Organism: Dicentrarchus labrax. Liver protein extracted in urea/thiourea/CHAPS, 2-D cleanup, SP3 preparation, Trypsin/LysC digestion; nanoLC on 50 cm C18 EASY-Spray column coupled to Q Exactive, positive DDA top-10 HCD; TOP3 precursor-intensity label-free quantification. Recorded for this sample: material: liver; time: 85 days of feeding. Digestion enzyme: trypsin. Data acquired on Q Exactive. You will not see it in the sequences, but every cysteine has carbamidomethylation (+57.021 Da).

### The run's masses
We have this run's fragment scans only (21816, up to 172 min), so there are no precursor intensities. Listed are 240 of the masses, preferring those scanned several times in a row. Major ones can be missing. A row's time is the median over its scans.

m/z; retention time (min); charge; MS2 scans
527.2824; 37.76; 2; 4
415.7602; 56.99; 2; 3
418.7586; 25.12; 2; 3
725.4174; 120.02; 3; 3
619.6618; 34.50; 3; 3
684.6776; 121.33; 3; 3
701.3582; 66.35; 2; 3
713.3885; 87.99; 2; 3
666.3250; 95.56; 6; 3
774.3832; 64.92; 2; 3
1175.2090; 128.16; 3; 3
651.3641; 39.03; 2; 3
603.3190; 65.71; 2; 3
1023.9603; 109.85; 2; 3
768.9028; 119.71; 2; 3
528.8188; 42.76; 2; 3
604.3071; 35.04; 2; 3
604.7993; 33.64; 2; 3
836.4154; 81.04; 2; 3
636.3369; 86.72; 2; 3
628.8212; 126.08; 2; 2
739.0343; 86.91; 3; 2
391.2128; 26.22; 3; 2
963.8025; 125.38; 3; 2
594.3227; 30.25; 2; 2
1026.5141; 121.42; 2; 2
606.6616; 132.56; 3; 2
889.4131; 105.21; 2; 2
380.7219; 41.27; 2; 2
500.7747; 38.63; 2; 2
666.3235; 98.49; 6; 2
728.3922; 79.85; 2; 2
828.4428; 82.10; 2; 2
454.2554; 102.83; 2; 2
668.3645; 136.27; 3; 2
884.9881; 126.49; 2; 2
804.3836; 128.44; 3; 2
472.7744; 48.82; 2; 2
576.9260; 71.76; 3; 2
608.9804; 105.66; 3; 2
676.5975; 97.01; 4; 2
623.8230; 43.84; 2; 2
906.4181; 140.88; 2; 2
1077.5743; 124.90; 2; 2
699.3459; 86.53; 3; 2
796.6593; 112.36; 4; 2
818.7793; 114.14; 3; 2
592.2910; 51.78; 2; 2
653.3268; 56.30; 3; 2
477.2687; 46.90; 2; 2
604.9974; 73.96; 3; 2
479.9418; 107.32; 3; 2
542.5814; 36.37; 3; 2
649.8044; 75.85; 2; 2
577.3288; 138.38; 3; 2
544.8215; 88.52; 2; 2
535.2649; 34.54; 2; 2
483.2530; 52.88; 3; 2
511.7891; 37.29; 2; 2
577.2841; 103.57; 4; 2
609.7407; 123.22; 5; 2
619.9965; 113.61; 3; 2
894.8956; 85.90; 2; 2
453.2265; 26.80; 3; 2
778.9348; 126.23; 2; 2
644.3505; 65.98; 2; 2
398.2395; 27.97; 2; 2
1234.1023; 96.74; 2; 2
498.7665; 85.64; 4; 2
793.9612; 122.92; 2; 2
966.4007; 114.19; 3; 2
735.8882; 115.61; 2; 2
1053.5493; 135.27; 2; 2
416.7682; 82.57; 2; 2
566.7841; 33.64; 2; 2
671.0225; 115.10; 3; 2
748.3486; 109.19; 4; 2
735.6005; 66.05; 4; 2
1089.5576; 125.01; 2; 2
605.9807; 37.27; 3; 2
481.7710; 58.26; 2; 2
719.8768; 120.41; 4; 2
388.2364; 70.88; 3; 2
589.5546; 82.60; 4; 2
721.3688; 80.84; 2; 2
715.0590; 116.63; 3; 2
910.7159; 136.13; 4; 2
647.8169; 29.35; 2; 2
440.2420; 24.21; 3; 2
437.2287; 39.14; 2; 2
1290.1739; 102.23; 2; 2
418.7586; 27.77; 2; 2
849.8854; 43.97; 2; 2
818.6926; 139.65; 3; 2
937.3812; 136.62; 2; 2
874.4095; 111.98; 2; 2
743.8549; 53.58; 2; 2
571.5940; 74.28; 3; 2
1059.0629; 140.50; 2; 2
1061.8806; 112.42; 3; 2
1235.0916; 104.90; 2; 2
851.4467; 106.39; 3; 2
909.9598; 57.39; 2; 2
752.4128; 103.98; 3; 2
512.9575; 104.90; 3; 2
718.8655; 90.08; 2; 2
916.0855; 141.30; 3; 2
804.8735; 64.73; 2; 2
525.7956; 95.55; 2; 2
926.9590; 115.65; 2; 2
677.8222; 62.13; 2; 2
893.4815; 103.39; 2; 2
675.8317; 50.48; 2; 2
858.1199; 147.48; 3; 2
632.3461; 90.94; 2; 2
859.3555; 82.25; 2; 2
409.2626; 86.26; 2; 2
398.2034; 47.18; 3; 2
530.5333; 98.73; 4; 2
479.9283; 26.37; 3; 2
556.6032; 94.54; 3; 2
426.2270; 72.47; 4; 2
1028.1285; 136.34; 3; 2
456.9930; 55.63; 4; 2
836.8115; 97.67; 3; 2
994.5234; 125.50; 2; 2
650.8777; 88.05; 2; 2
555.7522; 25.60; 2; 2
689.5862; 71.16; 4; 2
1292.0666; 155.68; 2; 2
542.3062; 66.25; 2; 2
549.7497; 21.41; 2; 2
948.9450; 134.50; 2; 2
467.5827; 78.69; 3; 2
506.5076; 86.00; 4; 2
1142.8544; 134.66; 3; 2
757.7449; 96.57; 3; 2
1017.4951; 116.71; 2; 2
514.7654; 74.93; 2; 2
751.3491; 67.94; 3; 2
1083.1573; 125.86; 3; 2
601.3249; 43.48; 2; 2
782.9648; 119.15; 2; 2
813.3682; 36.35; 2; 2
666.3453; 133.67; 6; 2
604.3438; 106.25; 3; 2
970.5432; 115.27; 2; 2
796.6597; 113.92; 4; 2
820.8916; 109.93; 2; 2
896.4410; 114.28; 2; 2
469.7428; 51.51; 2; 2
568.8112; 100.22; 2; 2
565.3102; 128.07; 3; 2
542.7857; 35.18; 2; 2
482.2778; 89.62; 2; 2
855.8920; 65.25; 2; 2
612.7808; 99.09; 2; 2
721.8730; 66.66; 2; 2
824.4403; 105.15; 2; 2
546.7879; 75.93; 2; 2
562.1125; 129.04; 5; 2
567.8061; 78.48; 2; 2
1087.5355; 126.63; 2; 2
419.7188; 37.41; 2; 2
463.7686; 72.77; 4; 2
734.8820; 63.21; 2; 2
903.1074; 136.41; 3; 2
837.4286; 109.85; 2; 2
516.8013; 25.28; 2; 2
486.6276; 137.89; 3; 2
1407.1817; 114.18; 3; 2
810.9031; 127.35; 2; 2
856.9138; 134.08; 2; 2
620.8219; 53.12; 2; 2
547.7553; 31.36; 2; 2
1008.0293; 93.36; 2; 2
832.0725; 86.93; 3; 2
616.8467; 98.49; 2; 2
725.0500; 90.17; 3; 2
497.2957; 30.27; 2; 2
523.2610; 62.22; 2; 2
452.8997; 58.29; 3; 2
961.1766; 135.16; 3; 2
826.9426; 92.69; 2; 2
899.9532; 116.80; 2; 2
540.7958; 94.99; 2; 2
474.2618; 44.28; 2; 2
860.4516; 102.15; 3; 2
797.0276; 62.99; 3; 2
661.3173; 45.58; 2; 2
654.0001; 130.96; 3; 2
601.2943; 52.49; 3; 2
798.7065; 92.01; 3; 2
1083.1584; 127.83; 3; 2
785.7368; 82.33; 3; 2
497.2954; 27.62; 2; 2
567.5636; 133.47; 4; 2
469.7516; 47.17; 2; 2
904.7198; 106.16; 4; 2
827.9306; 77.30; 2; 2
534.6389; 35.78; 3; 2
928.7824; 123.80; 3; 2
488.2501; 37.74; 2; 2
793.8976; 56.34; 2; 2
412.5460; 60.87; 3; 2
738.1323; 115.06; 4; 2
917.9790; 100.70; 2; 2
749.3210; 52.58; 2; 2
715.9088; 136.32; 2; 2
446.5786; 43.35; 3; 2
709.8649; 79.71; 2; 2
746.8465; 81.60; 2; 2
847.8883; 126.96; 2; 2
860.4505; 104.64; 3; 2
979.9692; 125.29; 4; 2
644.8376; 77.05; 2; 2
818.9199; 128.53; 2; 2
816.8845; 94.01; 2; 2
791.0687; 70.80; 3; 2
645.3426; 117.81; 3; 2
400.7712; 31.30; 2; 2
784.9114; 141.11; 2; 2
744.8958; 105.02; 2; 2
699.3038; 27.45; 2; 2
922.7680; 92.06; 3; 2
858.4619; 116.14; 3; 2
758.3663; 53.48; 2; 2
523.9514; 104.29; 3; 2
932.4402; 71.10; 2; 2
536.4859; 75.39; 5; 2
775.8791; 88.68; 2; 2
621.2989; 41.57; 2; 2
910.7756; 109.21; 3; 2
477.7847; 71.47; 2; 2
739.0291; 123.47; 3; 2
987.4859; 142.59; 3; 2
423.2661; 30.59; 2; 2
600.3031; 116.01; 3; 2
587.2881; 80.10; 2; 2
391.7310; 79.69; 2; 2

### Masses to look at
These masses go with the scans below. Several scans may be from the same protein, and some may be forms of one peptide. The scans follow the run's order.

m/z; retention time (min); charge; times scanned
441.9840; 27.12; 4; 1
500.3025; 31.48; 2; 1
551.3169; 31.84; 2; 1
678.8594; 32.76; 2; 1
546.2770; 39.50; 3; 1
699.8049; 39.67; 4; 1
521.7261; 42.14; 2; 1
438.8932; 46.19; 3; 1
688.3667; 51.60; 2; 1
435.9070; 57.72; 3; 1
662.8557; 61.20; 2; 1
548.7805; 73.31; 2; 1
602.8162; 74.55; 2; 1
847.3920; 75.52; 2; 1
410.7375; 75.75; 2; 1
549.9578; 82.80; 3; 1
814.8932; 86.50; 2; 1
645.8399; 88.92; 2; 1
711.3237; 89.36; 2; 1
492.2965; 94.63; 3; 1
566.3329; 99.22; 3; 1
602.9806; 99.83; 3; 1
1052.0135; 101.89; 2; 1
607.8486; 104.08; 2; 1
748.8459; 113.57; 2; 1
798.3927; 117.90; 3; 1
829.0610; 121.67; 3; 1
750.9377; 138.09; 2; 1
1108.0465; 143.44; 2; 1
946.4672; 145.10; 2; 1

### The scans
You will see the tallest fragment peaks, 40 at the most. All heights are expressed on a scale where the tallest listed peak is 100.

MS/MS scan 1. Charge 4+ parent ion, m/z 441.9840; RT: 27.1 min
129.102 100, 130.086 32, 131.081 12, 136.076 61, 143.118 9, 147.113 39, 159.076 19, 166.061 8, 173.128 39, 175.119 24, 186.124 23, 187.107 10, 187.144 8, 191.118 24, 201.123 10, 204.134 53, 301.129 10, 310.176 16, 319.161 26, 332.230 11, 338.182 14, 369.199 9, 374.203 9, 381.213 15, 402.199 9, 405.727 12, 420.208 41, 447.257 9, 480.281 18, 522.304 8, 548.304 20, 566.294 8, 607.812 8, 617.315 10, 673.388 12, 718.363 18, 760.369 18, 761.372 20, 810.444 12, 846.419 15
Putative peptide: KGSTVTVHYTGTLTN[+0.9840]GK
ID confidence: 99%
Protein: peptidylprolyl isomerase (LOC127365409, A0A8P4G2E0)
Fragment matches:
147.11 y1
204.13 y2
319.16 y3
420.21 y4
186.12 b2
374.20 b4
673.39 b7
810.44 b8
405.73 b8^2
566.29 b11^2
129.10 y1-H2O
130.09 y1-NH3
187.11 y2-NH3
402.20 y4-H2O
617.32 y6-NH3
607.81 b12-H2O^2
131.08 internal-TG-CO
159.08 internal-TG
173.13 internal-TV-CO
201.12 internal-TV
301.13 internal-HY
338.18 internal-TVH
136.08 imm. Y

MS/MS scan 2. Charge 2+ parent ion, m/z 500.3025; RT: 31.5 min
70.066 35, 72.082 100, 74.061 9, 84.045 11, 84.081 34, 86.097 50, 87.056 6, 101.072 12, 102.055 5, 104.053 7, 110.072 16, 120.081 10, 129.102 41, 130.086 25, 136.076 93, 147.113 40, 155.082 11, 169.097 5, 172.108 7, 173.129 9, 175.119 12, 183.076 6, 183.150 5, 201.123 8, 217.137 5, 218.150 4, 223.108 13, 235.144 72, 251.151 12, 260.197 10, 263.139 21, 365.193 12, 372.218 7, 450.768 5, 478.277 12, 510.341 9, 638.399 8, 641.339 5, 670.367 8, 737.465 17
Putative peptide: VYVQHLIK
ID confidence: 99%
Protein: NADPH--cytochrome P450 reductase (POR, A0A8C4E776)
Fragment matches:
147.11 y1
260.20 y2
510.34 y4
638.40 y5
737.47 y6
450.77 y7^2
263.14 b2
129.10 y1-H2O
130.09 y1-NH3
235.14 a2
251.15 internal-HL
365.19 internal-VQH
478.28 internal-VQHL
72.08 imm. V
84.05 imm. Q-NH3
84.08 imm. K-NH3
86.10 imm. L/I
101.07 imm. Q
110.07 imm. H
136.08 imm. Y

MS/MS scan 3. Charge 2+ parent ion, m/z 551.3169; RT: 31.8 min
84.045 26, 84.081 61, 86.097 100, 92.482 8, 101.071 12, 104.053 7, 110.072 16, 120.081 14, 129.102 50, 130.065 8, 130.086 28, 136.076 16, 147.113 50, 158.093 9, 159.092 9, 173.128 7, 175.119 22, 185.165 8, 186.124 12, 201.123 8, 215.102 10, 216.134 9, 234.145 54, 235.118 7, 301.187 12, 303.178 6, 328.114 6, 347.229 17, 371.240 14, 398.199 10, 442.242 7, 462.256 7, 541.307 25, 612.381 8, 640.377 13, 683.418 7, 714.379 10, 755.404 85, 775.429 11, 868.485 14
Putative peptide: RDAVVVDISK
ID confidence: 99%
Protein: P-type phospholipid transporter (LOC127354138, A0A8C4HAU3)
Fragment matches:
147.11 y1
234.15 y2
347.23 y3
462.26 y4
442.24 b4
541.31 b5
640.38 b6
755.40 b7
868.49 b8
129.10 y1-H2O
130.09 y1-NH3
216.13 y2-H2O
612.38 a6
173.13 internal-IS-CO
201.12 internal-IS
215.10 internal-VD
84.08 imm. K-NH3
86.10 imm. L/I

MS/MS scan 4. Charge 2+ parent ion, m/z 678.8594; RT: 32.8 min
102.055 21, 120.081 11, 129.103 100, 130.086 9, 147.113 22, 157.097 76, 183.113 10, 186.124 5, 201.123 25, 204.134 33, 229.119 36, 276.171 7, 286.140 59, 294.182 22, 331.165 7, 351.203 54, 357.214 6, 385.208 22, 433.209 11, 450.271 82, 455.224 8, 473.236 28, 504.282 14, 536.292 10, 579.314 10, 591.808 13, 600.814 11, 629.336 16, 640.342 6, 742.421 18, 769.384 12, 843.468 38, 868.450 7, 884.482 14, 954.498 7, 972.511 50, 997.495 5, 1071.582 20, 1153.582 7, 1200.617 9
Putative peptide: GVEVETLRPGDGK
ID confidence: 99%
Protein: peptidylprolyl isomerase (LOC127365409, A0A8P4G2E0)
Fragment matches:
147.11 y1
204.13 y2
473.24 y5
629.34 y6
742.42 y7
843.47 y8
972.51 y9
1071.58 y10
536.29 y10^2
1200.62 y11
600.81 y11^2
157.10 b2
286.14 b3
385.21 b4
884.48 b8
1153.58 b11
130.09 y1-NH3
186.12 y2-H2O
455.22 y5-H2O
954.50 y9-H2O
591.81 y11-H2O^2
129.10 a2
357.21 a4
201.12 internal-VE-CO
229.12 internal-VE
102.06 imm. E

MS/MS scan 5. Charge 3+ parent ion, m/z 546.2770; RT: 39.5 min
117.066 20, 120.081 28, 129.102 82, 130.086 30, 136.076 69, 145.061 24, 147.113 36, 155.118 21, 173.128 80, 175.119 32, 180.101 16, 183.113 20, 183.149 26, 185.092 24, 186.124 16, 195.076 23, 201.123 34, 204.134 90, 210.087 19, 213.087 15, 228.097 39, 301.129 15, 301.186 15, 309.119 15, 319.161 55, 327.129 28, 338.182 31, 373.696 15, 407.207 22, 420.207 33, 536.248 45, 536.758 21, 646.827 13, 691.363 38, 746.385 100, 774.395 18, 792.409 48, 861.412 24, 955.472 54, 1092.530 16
Relative to scan 1, this peptide measures about 128.10 Da lighter. Recurring here: that scan's y1, y2, y3 and y4.
Putative peptide: GSTVTVHYTGTLTN[+0.9840]GK
ID confidence: 99%
Protein: peptidylprolyl isomerase (LOC127365409, A0A8P4G2E0)
Fragment matches:
147.11 y1
204.13 y2
319.16 y3
420.21 y4
691.36 y7
792.41 y8
955.47 y9
1092.53 y10
646.83 y12^2
145.06 b2
129.10 y1-H2O
130.09 y1-NH3
186.12 y2-H2O
774.40 y8-H2O
228.10 b3-H2O
117.07 a2
173.13 internal-TV-CO
183.11 internal-TV-H2O
201.12 internal-TV
301.13 internal-HY
338.18 internal-TVH
136.08 imm. Y

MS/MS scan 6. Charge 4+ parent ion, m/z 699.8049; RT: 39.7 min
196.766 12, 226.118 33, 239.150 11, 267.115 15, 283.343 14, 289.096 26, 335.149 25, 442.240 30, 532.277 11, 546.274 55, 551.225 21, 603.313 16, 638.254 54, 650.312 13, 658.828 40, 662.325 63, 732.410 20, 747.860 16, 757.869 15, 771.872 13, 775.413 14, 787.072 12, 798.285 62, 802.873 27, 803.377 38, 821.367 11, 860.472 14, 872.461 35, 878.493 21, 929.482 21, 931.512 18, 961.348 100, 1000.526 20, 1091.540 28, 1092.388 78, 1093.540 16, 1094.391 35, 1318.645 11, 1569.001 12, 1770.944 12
Putative peptide: VRPELHQACPQCQVMYCSSECR isolated at M+1
ID confidence: 99%
Protein: Protein-lysine N-trimethyltransferase SMYD5 (A0A8C4EJX1)
Fragment matches:
335.15 y2
551.23 y4
638.25 y5
798.29 y6
961.35 y7
1092.39 y8
732.41 b6
860.47 b7
931.51 b8
1091.54 b9
546.27 b9^2
658.83 b11^2
802.87 b13^2
239.15 b2-NH3
650.31 b11-NH3^2
226.12 internal-PQ
289.10 internal-QC
803.38 b13^2 M+1

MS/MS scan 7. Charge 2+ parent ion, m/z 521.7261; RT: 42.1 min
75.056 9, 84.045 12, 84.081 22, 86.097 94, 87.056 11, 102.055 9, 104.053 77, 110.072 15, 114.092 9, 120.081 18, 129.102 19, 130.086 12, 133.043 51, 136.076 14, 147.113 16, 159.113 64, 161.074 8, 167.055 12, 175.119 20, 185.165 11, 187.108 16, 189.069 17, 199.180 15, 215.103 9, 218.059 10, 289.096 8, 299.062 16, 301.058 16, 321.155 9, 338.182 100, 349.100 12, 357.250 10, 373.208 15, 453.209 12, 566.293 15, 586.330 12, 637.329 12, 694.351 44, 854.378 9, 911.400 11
Putative peptide: MGCGALDYR
ID confidence: 99%
Protein: Presequence protease, mitochondrial (pitrm1, A0A8C4ICH9)
Fragment matches:
175.12 y1
338.18 y2
453.21 y3
566.29 y4
637.33 y5
694.35 y6
854.38 y7
911.40 y8
189.07 b2
349.10 b3
321.16 y2-NH3
161.07 a2
218.06 internal-GC
289.10 internal-CGA
86.10 imm. L/I
104.05 imm. M
133.04 imm. C(cam)
136.08 imm. Y

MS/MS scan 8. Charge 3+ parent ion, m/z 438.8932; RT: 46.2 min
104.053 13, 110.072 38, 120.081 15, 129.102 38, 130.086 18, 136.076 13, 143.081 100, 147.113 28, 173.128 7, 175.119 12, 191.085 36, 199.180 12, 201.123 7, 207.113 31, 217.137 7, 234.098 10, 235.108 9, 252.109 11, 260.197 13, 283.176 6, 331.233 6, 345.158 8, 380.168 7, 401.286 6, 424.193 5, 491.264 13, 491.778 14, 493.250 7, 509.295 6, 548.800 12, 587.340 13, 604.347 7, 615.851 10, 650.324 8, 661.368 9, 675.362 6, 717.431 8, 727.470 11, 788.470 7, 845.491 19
Putative peptide: unidentified

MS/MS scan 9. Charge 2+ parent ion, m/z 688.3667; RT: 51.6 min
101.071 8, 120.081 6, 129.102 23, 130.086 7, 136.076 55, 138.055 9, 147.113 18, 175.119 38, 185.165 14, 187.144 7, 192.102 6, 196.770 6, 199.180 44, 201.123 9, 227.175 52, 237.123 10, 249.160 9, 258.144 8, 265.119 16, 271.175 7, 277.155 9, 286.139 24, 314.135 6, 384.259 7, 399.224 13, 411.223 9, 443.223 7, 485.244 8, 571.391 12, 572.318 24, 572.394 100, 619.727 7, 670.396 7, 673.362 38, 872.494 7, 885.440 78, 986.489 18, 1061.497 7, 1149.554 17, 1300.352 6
Putative peptide: ILYTPDTPATQR
ID confidence: 99%
Protein: P-type phospholipid transporter (LOC127354138, A0A8C4HAU3)
Fragment matches:
175.12 y1
572.32 y5
673.36 y6
885.44 y8
443.22 y8^2
986.49 y9
1149.55 y10
227.18 b2
199.18 a2
237.12 internal-YT-CO
249.16 internal-LY-CO
265.12 internal-YT
277.16 internal-LY
314.14 internal-TPD
101.07 imm. Q
136.08 imm. Y

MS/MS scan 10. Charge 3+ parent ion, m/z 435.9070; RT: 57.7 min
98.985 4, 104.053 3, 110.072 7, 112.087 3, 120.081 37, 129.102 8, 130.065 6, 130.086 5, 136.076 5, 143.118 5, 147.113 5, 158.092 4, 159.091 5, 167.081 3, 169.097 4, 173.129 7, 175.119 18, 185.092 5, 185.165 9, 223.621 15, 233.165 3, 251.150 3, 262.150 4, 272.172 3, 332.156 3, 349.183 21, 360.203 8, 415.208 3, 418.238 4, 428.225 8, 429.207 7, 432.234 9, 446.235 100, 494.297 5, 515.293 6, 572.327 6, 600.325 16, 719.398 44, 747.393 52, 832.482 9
Putative peptide: [+42.0106]-VSAHRPGLPSSR
ID confidence: 90%
Protein: Zinc finger, SWIM-type containing 5 (zswim5, A0A8C4GU85)
Fragment matches:
175.12 y1
262.15 y2
349.18 y3
446.24 y4
223.62 y4^2
747.39 b7
158.09 y1-NH3
332.16 y3-NH3
428.23 y4-H2O
429.21 y4-NH3
719.40 a7
167.08 internal-PS-H2O
185.09 internal-PS
110.07 imm. H
112.09 imm. R-NH3

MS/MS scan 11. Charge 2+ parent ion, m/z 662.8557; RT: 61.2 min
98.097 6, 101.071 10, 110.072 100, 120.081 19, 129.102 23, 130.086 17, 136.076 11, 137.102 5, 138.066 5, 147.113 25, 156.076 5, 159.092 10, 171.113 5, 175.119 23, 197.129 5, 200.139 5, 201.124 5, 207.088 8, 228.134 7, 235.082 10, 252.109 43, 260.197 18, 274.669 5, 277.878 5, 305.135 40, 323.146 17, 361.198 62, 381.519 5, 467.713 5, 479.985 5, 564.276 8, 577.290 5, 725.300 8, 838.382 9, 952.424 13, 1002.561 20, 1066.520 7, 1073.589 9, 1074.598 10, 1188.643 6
Putative peptide: HNAPSMSLNILK
ID confidence: 99%
Protein: NIF3-like protein 1 (nif3l1, A0A8C4DXX1)
Fragment matches:
147.11 y1
260.20 y2
1002.56 y9
1073.59 y10
252.11 b2
323.15 b3
725.30 b7
838.38 b8
952.42 b9
129.10 y1-H2O
130.09 y1-NH3
235.08 b2-NH3
305.14 b3-H2O
467.71 b9-H2O^2
200.14 internal-LN-CO
201.12 internal-SL
228.13 internal-LN
110.07 imm. H
1074.60 y10 M+1

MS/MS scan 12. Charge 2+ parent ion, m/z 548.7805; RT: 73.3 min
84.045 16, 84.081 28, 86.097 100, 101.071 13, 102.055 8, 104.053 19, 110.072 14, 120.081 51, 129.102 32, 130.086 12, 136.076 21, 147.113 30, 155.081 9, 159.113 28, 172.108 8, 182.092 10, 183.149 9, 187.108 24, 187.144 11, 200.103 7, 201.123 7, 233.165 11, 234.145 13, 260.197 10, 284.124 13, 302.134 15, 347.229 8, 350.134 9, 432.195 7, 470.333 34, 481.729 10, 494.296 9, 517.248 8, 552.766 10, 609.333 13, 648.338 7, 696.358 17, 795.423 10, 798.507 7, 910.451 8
Putative peptide: VSDVSDFLSK
ID confidence: 99%
Protein: P-type phospholipid transporter (LOC127354138, A0A8C4HAU3)
Fragment matches:
147.11 y1
234.15 y2
347.23 y3
494.30 y4
696.36 y6
795.42 y7
910.45 y8
187.11 b2
302.13 b3
129.10 y1-H2O
130.09 y1-NH3
284.12 b3-H2O
159.11 a2
201.12 internal-LS
350.13 internal-SDF
84.08 imm. K-NH3
86.10 imm. L/I
120.08 imm. F

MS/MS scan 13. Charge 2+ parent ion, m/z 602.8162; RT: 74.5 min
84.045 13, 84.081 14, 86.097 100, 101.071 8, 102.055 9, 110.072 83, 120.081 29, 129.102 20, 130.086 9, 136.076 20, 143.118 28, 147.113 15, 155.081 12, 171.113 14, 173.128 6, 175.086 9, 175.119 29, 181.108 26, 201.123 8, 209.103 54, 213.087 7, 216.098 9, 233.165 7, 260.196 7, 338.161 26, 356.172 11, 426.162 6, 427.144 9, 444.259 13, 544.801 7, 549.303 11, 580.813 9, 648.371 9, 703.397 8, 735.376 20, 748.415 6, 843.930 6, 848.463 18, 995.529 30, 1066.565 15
Putative peptide: HAFIGLGFADR isolated at M+1
ID confidence: 99%
Protein: NECAP endocytosis associated 2 (necap2, A0A8P4GQI0)
Fragment matches:
175.12 y1
735.38 y7
848.46 y8
995.53 y9
1066.57 y10
209.10 b2
356.17 b3
338.16 b3-H2O
181.11 a2
143.12 internal-IG-CO
171.11 internal-IG
86.10 imm. L/I
110.07 imm. H
120.08 imm. F

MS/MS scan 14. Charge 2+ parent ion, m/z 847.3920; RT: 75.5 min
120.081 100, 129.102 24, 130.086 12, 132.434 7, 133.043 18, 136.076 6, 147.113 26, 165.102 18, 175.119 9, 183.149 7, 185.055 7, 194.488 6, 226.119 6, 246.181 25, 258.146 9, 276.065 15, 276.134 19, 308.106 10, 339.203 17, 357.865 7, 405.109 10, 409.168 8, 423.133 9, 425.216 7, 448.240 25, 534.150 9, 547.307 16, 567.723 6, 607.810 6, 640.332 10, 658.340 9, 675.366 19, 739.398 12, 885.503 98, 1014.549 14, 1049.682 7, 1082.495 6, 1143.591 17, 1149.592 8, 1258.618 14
Putative peptide: GAFCDEEPIQVSDVK
ID confidence: 99%
Protein: Inositol-1-monophosphatase (LOC127369541, A0A8C4HPN3)
Fragment matches:
147.11 y1
246.18 y2
448.24 y4
547.31 y5
675.37 y6
885.50 y8
1014.55 y9
1143.59 y10
1258.62 y11
276.13 b3
129.10 y1-H2O
130.09 y1-NH3
658.34 y6-NH3
276.07 internal-CD
308.11 internal-FC
339.20 internal-PIQ
405.11 internal-CDE
423.13 internal-FCD
534.15 internal-CDEE
640.33 internal-PIQVSD
120.08 imm. F
133.04 imm. C(cam)

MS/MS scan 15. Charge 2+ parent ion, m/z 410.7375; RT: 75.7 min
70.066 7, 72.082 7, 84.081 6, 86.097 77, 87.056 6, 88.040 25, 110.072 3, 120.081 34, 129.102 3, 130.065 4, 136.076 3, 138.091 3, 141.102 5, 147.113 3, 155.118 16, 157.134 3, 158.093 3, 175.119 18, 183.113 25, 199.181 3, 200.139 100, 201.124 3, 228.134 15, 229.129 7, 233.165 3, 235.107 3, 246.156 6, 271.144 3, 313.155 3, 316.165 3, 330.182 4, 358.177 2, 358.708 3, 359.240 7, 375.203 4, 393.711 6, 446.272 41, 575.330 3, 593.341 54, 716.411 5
Putative peptide: NLFSLAR
ID confidence: 99%
Protein: vesicle-fusing ATPase (vps4b, A0A8C4EU96)
Fragment matches:
175.12 y1
246.16 y2
359.24 y3
446.27 y4
593.34 y5
228.13 b2
375.20 b3
158.09 y1-NH3
229.13 y2-NH3
358.18 b3-NH3
87.06 a1
200.14 a2
183.11 internal-SL-H2O
201.12 internal-SL
235.11 internal-FS
86.10 imm. L/I
120.08 imm. F

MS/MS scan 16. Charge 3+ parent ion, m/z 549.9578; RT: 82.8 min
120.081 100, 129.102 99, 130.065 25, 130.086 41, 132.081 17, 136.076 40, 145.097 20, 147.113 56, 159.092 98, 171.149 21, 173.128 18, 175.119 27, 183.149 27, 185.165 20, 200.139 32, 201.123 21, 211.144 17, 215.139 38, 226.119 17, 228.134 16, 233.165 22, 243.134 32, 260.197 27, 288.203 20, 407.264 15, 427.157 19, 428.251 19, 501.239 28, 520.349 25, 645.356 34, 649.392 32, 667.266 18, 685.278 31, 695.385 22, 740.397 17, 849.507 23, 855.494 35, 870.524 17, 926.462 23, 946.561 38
Putative peptide: QNSDKEPSIELFIK
ID confidence: 99%
Protein: Chloride intracellular channel protein (clic2, A0A8P4K2T4)
Fragment matches:
147.11 y1
260.20 y2
407.26 y3
520.35 y4
649.39 y5
849.51 y7
946.56 y8
129.10 y1-H2O
130.09 y1-NH3
427.16 b4-H2O
685.28 b6-NH3
120.08 imm. F

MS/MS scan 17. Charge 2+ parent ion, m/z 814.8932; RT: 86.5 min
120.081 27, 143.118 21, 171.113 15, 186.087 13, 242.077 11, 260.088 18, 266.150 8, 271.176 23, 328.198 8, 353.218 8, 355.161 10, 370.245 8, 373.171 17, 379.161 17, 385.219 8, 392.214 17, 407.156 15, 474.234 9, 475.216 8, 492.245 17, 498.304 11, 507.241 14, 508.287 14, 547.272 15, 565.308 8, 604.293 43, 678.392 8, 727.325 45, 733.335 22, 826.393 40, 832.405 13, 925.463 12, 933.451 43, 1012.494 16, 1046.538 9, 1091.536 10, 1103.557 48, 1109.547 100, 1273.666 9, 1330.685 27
Putative peptide: IGSDFPSVVGYDGSTK
ID confidence: 99%
Protein: Presequence protease, mitochondrial (pitrm1, A0A8C4ICH9)
Fragment matches:
392.21 y4
507.24 y5
727.33 y7
826.39 y8
925.46 y9
1012.49 y10
1109.55 y11
171.11 b2
373.17 b4
1091.54 y11-H2O
355.16 b4-H2O
143.12 a2
242.08 internal-GSD-H2O
260.09 internal-GSD
407.16 internal-GSDF
120.08 imm. F

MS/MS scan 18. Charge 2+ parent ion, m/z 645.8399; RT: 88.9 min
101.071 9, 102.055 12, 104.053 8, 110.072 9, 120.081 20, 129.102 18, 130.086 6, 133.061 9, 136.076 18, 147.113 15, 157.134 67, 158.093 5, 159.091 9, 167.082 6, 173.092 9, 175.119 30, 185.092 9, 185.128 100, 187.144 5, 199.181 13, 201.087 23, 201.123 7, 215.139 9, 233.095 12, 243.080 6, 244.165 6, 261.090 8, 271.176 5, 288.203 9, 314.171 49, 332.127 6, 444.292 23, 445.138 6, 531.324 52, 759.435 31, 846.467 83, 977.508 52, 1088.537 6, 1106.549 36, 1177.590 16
Putative peptide: IAEMSDLSGVIR
ID confidence: 99%
Protein: Presequence protease, mitochondrial (pitrm1, A0A8C4ICH9)
Fragment matches:
175.12 y1
288.20 y2
444.29 y4
531.32 y5
759.44 y7
846.47 y8
977.51 y9
1106.55 y10
1177.59 y11
185.13 b2
314.17 b3
158.09 y1-NH3
271.18 y2-NH3
1088.54 y10-H2O
157.13 a2
173.09 internal-AE-CO
201.09 internal-AE
201.12 internal-LS
233.10 internal-EM-CO
243.08 internal-EM-H2O
261.09 internal-EM
332.13 internal-AEM
102.06 imm. E
104.05 imm. M

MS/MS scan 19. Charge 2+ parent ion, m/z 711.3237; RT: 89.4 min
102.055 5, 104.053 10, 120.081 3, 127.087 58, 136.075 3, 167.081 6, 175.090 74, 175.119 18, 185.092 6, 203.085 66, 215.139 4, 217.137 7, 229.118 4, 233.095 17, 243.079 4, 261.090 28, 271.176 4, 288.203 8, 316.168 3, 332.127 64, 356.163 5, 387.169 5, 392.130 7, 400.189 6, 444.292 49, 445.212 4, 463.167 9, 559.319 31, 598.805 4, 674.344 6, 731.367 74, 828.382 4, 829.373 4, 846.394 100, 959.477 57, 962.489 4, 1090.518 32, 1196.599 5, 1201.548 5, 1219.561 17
Putative peptide: AMEMLDGDDGVLR
ID confidence: 99%
Protein: Cpne1 protein (CPNE1, E6ZGF6)
Fragment matches:
175.12 y1
288.20 y2
444.29 y4
559.32 y5
674.34 y6
731.37 y7
846.39 y8
959.48 y9
1090.52 y10
1219.56 y11
203.09 b2
332.13 b3
463.17 b4
271.18 y2-NH3
828.38 y8-H2O
829.37 y8-NH3
1201.55 y11-H2O
175.09 a2
229.12 internal-LD
233.10 internal-ME-CO
243.08 internal-ME-H2O
261.09 internal-ME
392.13 internal-MEM
102.06 imm. E
104.05 imm. M

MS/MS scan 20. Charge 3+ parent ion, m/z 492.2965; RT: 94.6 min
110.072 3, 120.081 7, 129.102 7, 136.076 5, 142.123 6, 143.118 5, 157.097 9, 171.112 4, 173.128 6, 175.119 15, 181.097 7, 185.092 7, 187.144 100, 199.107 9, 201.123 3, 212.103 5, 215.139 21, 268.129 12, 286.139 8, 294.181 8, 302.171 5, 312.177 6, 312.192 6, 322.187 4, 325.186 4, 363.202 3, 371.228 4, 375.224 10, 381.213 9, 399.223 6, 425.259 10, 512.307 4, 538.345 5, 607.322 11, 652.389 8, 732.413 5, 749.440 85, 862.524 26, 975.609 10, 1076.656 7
Putative peptide: TISPTILPNILHR
ID confidence: 99%
Protein: Cystathionine beta-synthase (LOC127378551, A0A8C4F3S7)
Fragment matches:
175.12 y1
312.18 y2
425.26 y3
538.35 y4
652.39 y5
749.44 y6
375.22 y6^2
862.52 y7
975.61 y8
1076.66 y9
215.14 b2
302.17 b3
399.22 b4
732.41 y6-NH3
381.21 b4-H2O
187.14 a2
371.23 a4
157.10 internal-SP-CO
171.11 internal-PT-CO
173.13 internal-IS-CO
181.10 internal-PT-H2O
185.09 internal-SP
199.11 internal-PT
201.12 internal-IS
212.10 internal-PN
268.13 internal-SPT-H2O
286.14 internal-SPT
294.18 internal-PTI-H2O
312.19 internal-PTI
325.19 internal-LPN
110.07 imm. H

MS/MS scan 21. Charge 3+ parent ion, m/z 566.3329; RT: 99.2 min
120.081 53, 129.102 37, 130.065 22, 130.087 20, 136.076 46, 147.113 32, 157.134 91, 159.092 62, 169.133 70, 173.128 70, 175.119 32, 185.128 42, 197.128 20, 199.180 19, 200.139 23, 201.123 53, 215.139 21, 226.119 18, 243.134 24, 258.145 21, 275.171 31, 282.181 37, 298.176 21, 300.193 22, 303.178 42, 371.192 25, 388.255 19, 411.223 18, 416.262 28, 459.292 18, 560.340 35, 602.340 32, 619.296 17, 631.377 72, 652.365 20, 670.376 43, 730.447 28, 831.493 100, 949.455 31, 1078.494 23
Putative peptide: LSVLEQPVTVATAIQK
ID confidence: 99%
Protein: NIF3-like protein 1 (nif3l1, A0A8C4DXX1)
Fragment matches:
147.11 y1
275.17 y2
388.26 y3
459.29 y4
560.34 y5
631.38 y6
730.45 y7
831.49 y8
201.12 b2
300.19 b3
670.38 b6
129.10 y1-H2O
130.09 y1-NH3
258.15 y2-NH3
282.18 b3-H2O
652.37 b6-H2O
173.13 a2
169.13 internal-PV-CO
197.13 internal-PV
215.14 internal-LE-CO
226.12 internal-QP
243.13 internal-LE
298.18 internal-PVT
371.19 internal-LEQ
Probable second peptide in the scan: ALANLHESMEWLAGR, charge 3, m/z 566.62; its peaks: y1 175.12, b2 185.13, y3 303.18, y4 416.26, y5 602.34, y8 949.46, y9 1078.49

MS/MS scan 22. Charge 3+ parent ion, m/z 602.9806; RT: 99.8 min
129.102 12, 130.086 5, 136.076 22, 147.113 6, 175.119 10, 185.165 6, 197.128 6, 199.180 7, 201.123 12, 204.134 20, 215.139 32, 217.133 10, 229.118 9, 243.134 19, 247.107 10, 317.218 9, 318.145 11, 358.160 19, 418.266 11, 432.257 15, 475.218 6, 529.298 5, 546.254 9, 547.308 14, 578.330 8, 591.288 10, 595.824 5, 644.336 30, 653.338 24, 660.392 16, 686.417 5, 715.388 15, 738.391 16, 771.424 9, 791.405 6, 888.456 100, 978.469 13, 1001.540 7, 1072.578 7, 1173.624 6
Putative peptide: unknown

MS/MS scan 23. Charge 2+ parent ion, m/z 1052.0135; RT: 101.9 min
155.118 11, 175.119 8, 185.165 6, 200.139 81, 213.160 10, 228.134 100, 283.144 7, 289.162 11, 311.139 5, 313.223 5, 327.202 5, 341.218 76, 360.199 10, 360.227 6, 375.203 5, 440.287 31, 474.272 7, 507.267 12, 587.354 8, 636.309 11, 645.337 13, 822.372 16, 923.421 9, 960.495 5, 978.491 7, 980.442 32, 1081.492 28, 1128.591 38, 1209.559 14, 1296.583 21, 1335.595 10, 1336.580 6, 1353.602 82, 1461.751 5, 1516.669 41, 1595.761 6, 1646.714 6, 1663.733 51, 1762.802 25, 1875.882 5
Putative peptide: NIIVFYGSQTGTGEEFANR
ID confidence: 99%
Protein: NADPH--cytochrome P450 reductase (POR, A0A8C4E776)
Fragment matches:
175.12 y1
289.16 y2
360.20 y3
507.27 y4
636.31 y5
822.37 y7
923.42 y8
980.44 y9
1081.49 y10
1209.56 y11
1296.58 y12
1353.60 y13
1516.67 y14
1663.73 y15
1762.80 y16
1875.88 y17
228.13 b2
341.22 b3
440.29 b4
587.35 b5
1335.60 y13-H2O
1336.58 y13-NH3
1646.71 y15-NH3
200.14 a2
313.22 a3
185.17 internal-IV-CO
213.16 internal-IV
283.14 internal-FY-CO
311.14 internal-FY
360.23 internal-IVF

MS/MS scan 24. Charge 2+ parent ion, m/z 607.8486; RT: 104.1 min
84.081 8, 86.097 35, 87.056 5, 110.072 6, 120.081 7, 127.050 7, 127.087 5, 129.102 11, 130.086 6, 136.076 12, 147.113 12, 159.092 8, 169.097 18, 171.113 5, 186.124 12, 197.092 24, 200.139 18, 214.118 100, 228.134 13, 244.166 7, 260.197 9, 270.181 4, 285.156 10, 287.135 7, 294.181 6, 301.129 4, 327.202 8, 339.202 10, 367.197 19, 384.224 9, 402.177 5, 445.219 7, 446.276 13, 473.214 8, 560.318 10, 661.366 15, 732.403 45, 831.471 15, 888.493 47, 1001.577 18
Putative peptide: VNLGVATNWLK
ID confidence: 99%
Protein: NADPH--cytochrome P450 reductase (POR, A0A8C4E776)
Fragment matches:
147.11 y1
260.20 y2
446.28 y3
560.32 y4
661.37 y5
732.40 y6
831.47 y7
888.49 y8
1001.58 y9
214.12 b2
327.20 b3
384.22 b4
129.10 y1-H2O
130.09 y1-NH3
197.09 b2-NH3
367.20 b4-NH3
186.12 a2
171.11 internal-LG
200.14 internal-NL-CO
228.13 internal-NL
270.18 internal-LGV
285.16 internal-NLG
287.14 internal-ATN
301.13 internal-NW
402.18 internal-TNW
473.21 internal-ATNW
84.08 imm. K-NH3
86.10 imm. L/I
87.06 imm. N
159.09 imm. W

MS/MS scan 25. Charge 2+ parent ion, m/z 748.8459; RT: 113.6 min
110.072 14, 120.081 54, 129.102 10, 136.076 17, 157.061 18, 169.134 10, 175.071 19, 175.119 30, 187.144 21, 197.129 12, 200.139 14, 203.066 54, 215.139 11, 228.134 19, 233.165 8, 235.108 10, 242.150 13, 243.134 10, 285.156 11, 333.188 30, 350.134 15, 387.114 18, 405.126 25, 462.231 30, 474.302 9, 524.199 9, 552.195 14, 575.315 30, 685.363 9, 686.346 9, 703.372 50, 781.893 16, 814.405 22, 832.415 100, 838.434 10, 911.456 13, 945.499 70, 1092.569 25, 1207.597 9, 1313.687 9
Putative peptide: SDSDFLEQLESAR
ID confidence: 99%
Protein: Methylcrotonoyl-CoA carboxylase subunit alpha, mitochondrial (mccc1, A0A8C4HRE8)
Fragment matches:
175.12 y1
333.19 y3
462.23 y4
575.32 y5
703.37 y6
832.42 y7
945.50 y8
1092.57 y9
1207.60 y10
203.07 b2
405.13 b4
552.20 b5
685.36 y6-H2O
686.35 y6-NH3
814.41 y7-H2O
387.11 b4-H2O
175.07 a2
524.20 a5
215.14 internal-LE-CO
242.15 internal-QL
243.13 internal-LE
350.13 internal-SDF
120.08 imm. F

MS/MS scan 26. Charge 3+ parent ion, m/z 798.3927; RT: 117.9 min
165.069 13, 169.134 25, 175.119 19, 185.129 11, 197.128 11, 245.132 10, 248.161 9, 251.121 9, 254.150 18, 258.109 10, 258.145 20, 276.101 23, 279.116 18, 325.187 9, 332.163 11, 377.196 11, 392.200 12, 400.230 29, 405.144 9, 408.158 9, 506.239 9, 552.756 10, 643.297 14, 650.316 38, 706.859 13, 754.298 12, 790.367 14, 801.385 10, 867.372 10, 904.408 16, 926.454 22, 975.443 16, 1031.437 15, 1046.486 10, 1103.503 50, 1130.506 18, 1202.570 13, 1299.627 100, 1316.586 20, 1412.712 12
Putative peptide: unknown

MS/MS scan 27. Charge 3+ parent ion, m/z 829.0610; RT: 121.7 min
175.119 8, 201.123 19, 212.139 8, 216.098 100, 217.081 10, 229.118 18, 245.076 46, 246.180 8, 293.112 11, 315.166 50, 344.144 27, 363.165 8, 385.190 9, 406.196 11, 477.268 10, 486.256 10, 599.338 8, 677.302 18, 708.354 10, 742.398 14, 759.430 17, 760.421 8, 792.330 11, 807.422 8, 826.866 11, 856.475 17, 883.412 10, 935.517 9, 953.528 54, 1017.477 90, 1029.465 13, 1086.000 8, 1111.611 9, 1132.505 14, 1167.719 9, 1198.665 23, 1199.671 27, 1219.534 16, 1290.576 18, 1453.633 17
Putative peptide: TNVLYELAQYASDPKDQENMR
ID confidence: 99%
Protein: NADPH--cytochrome P450 reductase (POR, A0A8C4E776)
Fragment matches:
175.12 y1
677.30 y5
792.33 y6
1017.48 y8
1132.51 y9
1219.53 y10
1290.58 y11
1453.63 y12
826.87 y14^2
883.41 y15^2
1029.47 y17^2
1086.00 y18^2
216.10 b2
315.17 b3
293.11 internal-YE
363.17 internal-AQY
406.20 internal-LYE

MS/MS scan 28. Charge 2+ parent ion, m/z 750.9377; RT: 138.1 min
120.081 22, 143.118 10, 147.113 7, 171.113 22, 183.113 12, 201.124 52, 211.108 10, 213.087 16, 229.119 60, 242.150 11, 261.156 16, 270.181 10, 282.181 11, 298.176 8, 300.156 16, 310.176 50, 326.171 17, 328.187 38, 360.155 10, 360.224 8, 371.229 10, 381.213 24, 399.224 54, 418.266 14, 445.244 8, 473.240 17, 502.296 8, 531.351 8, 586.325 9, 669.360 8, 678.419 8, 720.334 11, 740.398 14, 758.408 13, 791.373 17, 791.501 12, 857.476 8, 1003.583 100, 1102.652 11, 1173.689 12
Putative peptide: EVVAVPDLFLTAVK
ID confidence: 99%
Protein: Presequence protease, mitochondrial (pitrm1, A0A8C4ICH9)
Fragment matches:
147.11 y1
418.27 y4
531.35 y5
678.42 y6
791.50 y7
1003.58 y9
502.30 y9^2
1102.65 y10
1173.69 y11
229.12 b2
328.19 b3
399.22 b4
211.11 b2-H2O
310.18 b3-H2O
381.21 b4-H2O
201.12 a2
371.23 a4
143.12 internal-VA-CO
171.11 internal-VA
213.09 internal-PD
270.18 internal-VVA
326.17 internal-PDL
473.24 internal-PDLF
586.33 internal-PDLFL
120.08 imm. F

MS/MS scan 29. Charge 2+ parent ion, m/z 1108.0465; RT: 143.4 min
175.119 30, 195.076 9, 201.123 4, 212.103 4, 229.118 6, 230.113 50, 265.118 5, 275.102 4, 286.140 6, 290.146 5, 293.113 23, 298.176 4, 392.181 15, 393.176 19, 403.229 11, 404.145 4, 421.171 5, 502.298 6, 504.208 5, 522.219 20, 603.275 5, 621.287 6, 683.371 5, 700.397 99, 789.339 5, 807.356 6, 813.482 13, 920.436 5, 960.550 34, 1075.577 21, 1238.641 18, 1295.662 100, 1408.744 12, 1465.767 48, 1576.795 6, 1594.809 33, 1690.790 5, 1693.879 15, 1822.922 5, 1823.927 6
Putative peptide: TQYEVEGIGYDFIPTVLDR
ID confidence: 99%
Protein: Cystathionine beta-synthase (LOC127378551, A0A8C4F3S7)
Fragment matches:
175.12 y1
290.15 y2
403.23 y3
502.30 y4
700.40 y6
813.48 y7
960.55 y8
1075.58 y9
1238.64 y10
1295.66 y11
1408.74 y12
1465.77 y13
1594.81 y14
1693.88 y15
1822.92 y16
230.11 b2
393.18 b3
522.22 b4
621.29 b5
807.36 b7
920.44 b8
683.37 y6-NH3
1576.80 y14-H2O
212.10 b2-H2O
504.21 b4-H2O
603.28 b5-H2O
789.34 b7-H2O
201.12 internal-TV
229.12 internal-EV
265.12 internal-YE-CO
275.10 internal-YE-H2O
286.14 internal-VEG
293.11 internal-YE
298.18 internal-PTV
392.18 internal-YEV
421.17 internal-QYE
1823.93 y16 M+1

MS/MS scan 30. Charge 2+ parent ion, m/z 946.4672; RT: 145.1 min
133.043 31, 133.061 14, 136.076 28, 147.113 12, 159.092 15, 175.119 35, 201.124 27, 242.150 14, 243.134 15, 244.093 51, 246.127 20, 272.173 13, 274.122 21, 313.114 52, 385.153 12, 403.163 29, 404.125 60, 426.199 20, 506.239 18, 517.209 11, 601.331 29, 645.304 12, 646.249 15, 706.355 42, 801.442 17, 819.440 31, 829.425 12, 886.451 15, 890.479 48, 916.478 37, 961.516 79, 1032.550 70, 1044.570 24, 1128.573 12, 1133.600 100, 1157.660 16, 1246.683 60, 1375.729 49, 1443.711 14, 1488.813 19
Putative peptide: DQCLELTAAALSLAMER
ID confidence: 99%
Protein: Proteasome subunit beta (A0A8P4KCH3)
Fragment matches:
175.12 y1
506.24 y4
706.36 y6
819.44 y7
890.48 y8
961.52 y9
1032.55 y10
1133.60 y11
1246.68 y12
1375.73 y13
1488.81 y14
244.09 b2
404.13 b3
517.21 b4
646.25 b5
201.12 internal-LS
243.13 internal-LE
246.13 internal-CL-CO
274.12 internal-CL
385.15 internal-CLE-H2O
403.16 internal-CLE
133.04 imm. C(cam)

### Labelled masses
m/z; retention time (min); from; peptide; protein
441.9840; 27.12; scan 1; KGSTVTVHYTGTLTN[+0.9840]GK; peptidylprolyl isomerase (A0A8P4G2E0)
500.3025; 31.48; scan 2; VYVQHLIK; POR
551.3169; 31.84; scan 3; RDAVVVDISK; P-type phospholipid transporter (A0A8C4HAU3)
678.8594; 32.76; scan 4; GVEVETLRPGDGK; peptidylprolyl isomerase (A0A8P4G2E0)
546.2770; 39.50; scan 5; GSTVTVHYTGTLTN[+0.9840]GK; peptidylprolyl isomerase (A0A8P4G2E0)
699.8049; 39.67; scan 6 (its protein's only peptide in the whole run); VRPELHQACPQCQVMYCSSECR isolated at M+1; Protein-lysine N-trimethyltransferase SMYD5 (A0A8C4EJX1) (rests on one peptide)
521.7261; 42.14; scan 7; MGCGALDYR; pitrm1
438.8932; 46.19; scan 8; no label; -
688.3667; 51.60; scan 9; ILYTPDTPATQR; P-type phospholipid transporter (A0A8C4HAU3)
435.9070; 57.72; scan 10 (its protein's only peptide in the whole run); [+42.0106]-VSAHRPGLPSSR; zswim5 (rests on one peptide)
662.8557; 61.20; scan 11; HNAPSMSLNILK; nif3l1
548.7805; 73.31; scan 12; VSDVSDFLSK; P-type phospholipid transporter (A0A8C4HAU3)
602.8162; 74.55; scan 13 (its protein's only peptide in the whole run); HAFIGLGFADR isolated at M+1; necap2 (rests on one peptide)
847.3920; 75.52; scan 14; GAFCDEEPIQVSDVK; Inositol-1-monophosphatase (A0A8C4HPN3)
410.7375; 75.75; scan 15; NLFSLAR; vps4b
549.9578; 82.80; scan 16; QNSDKEPSIELFIK; clic2
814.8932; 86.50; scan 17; IGSDFPSVVGYDGSTK; pitrm1
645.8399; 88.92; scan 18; IAEMSDLSGVIR; pitrm1
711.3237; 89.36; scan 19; AMEMLDGDDGVLR; CPNE1
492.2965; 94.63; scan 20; TISPTILPNILHR; Cystathionine beta-synthase (A0A8C4F3S7)
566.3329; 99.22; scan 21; LSVLEQPVTVATAIQK; nif3l1
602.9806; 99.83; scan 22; no label; -
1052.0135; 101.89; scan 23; NIIVFYGSQTGTGEEFANR; POR
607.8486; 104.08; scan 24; VNLGVATNWLK; POR
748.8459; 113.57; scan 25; SDSDFLEQLESAR; mccc1
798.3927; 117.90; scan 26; no label; -
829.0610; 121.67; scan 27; TNVLYELAQYASDPKDQENMR; POR
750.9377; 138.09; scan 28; EVVAVPDLFLTAVK; pitrm1
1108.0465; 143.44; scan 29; TQYEVEGIGYDFIPTVLDR; Cystathionine beta-synthase (A0A8C4F3S7)
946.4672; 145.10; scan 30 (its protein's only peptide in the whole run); DQCLELTAAALSLAMER; Proteasome subunit beta (A0A8P4KCH3) (rests on one peptide)

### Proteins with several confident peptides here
- Scans 1, 4 and 5: 3 peptides of peptidylprolyl isomerase (LOC127365409, A0A8P4G2E0). These scans cover residues 2-14 and 19-35 of its 106 residues.
- Scans 2, 23, 24 and 27: 4 peptides of NADPH--cytochrome P450 reductase (POR, A0A8C4E776). These scans cover residues 82-100, 387-407, 489-499 and 606-613 of its 681 residues.
- Scans 3, 9 and 12: 3 peptides of P-type phospholipid transporter (LOC127354138, A0A8C4HAU3). These scans cover residues 388-399, 465-474 and 2257-2266 of its 2281 residues.
- Scans 7, 17, 18 and 28: 4 peptides of Presequence protease, mitochondrial (pitrm1, A0A8C4ICH9). These scans cover residues 51-64, 368-383, 622-630 and 749-760 of its 1025 residues.
- Scans 11 and 21: 2 peptides of NIF3-like protein 1 (nif3l1, A0A8C4DXX1). These scans cover residues 284-295 and 309-324 of its 433 residues.
- Scans 20 and 29: 2 peptides of Cystathionine beta-synthase (LOC127378551, A0A8C4F3S7). These scans cover residues 100-112 and 328-346 of its 596 residues.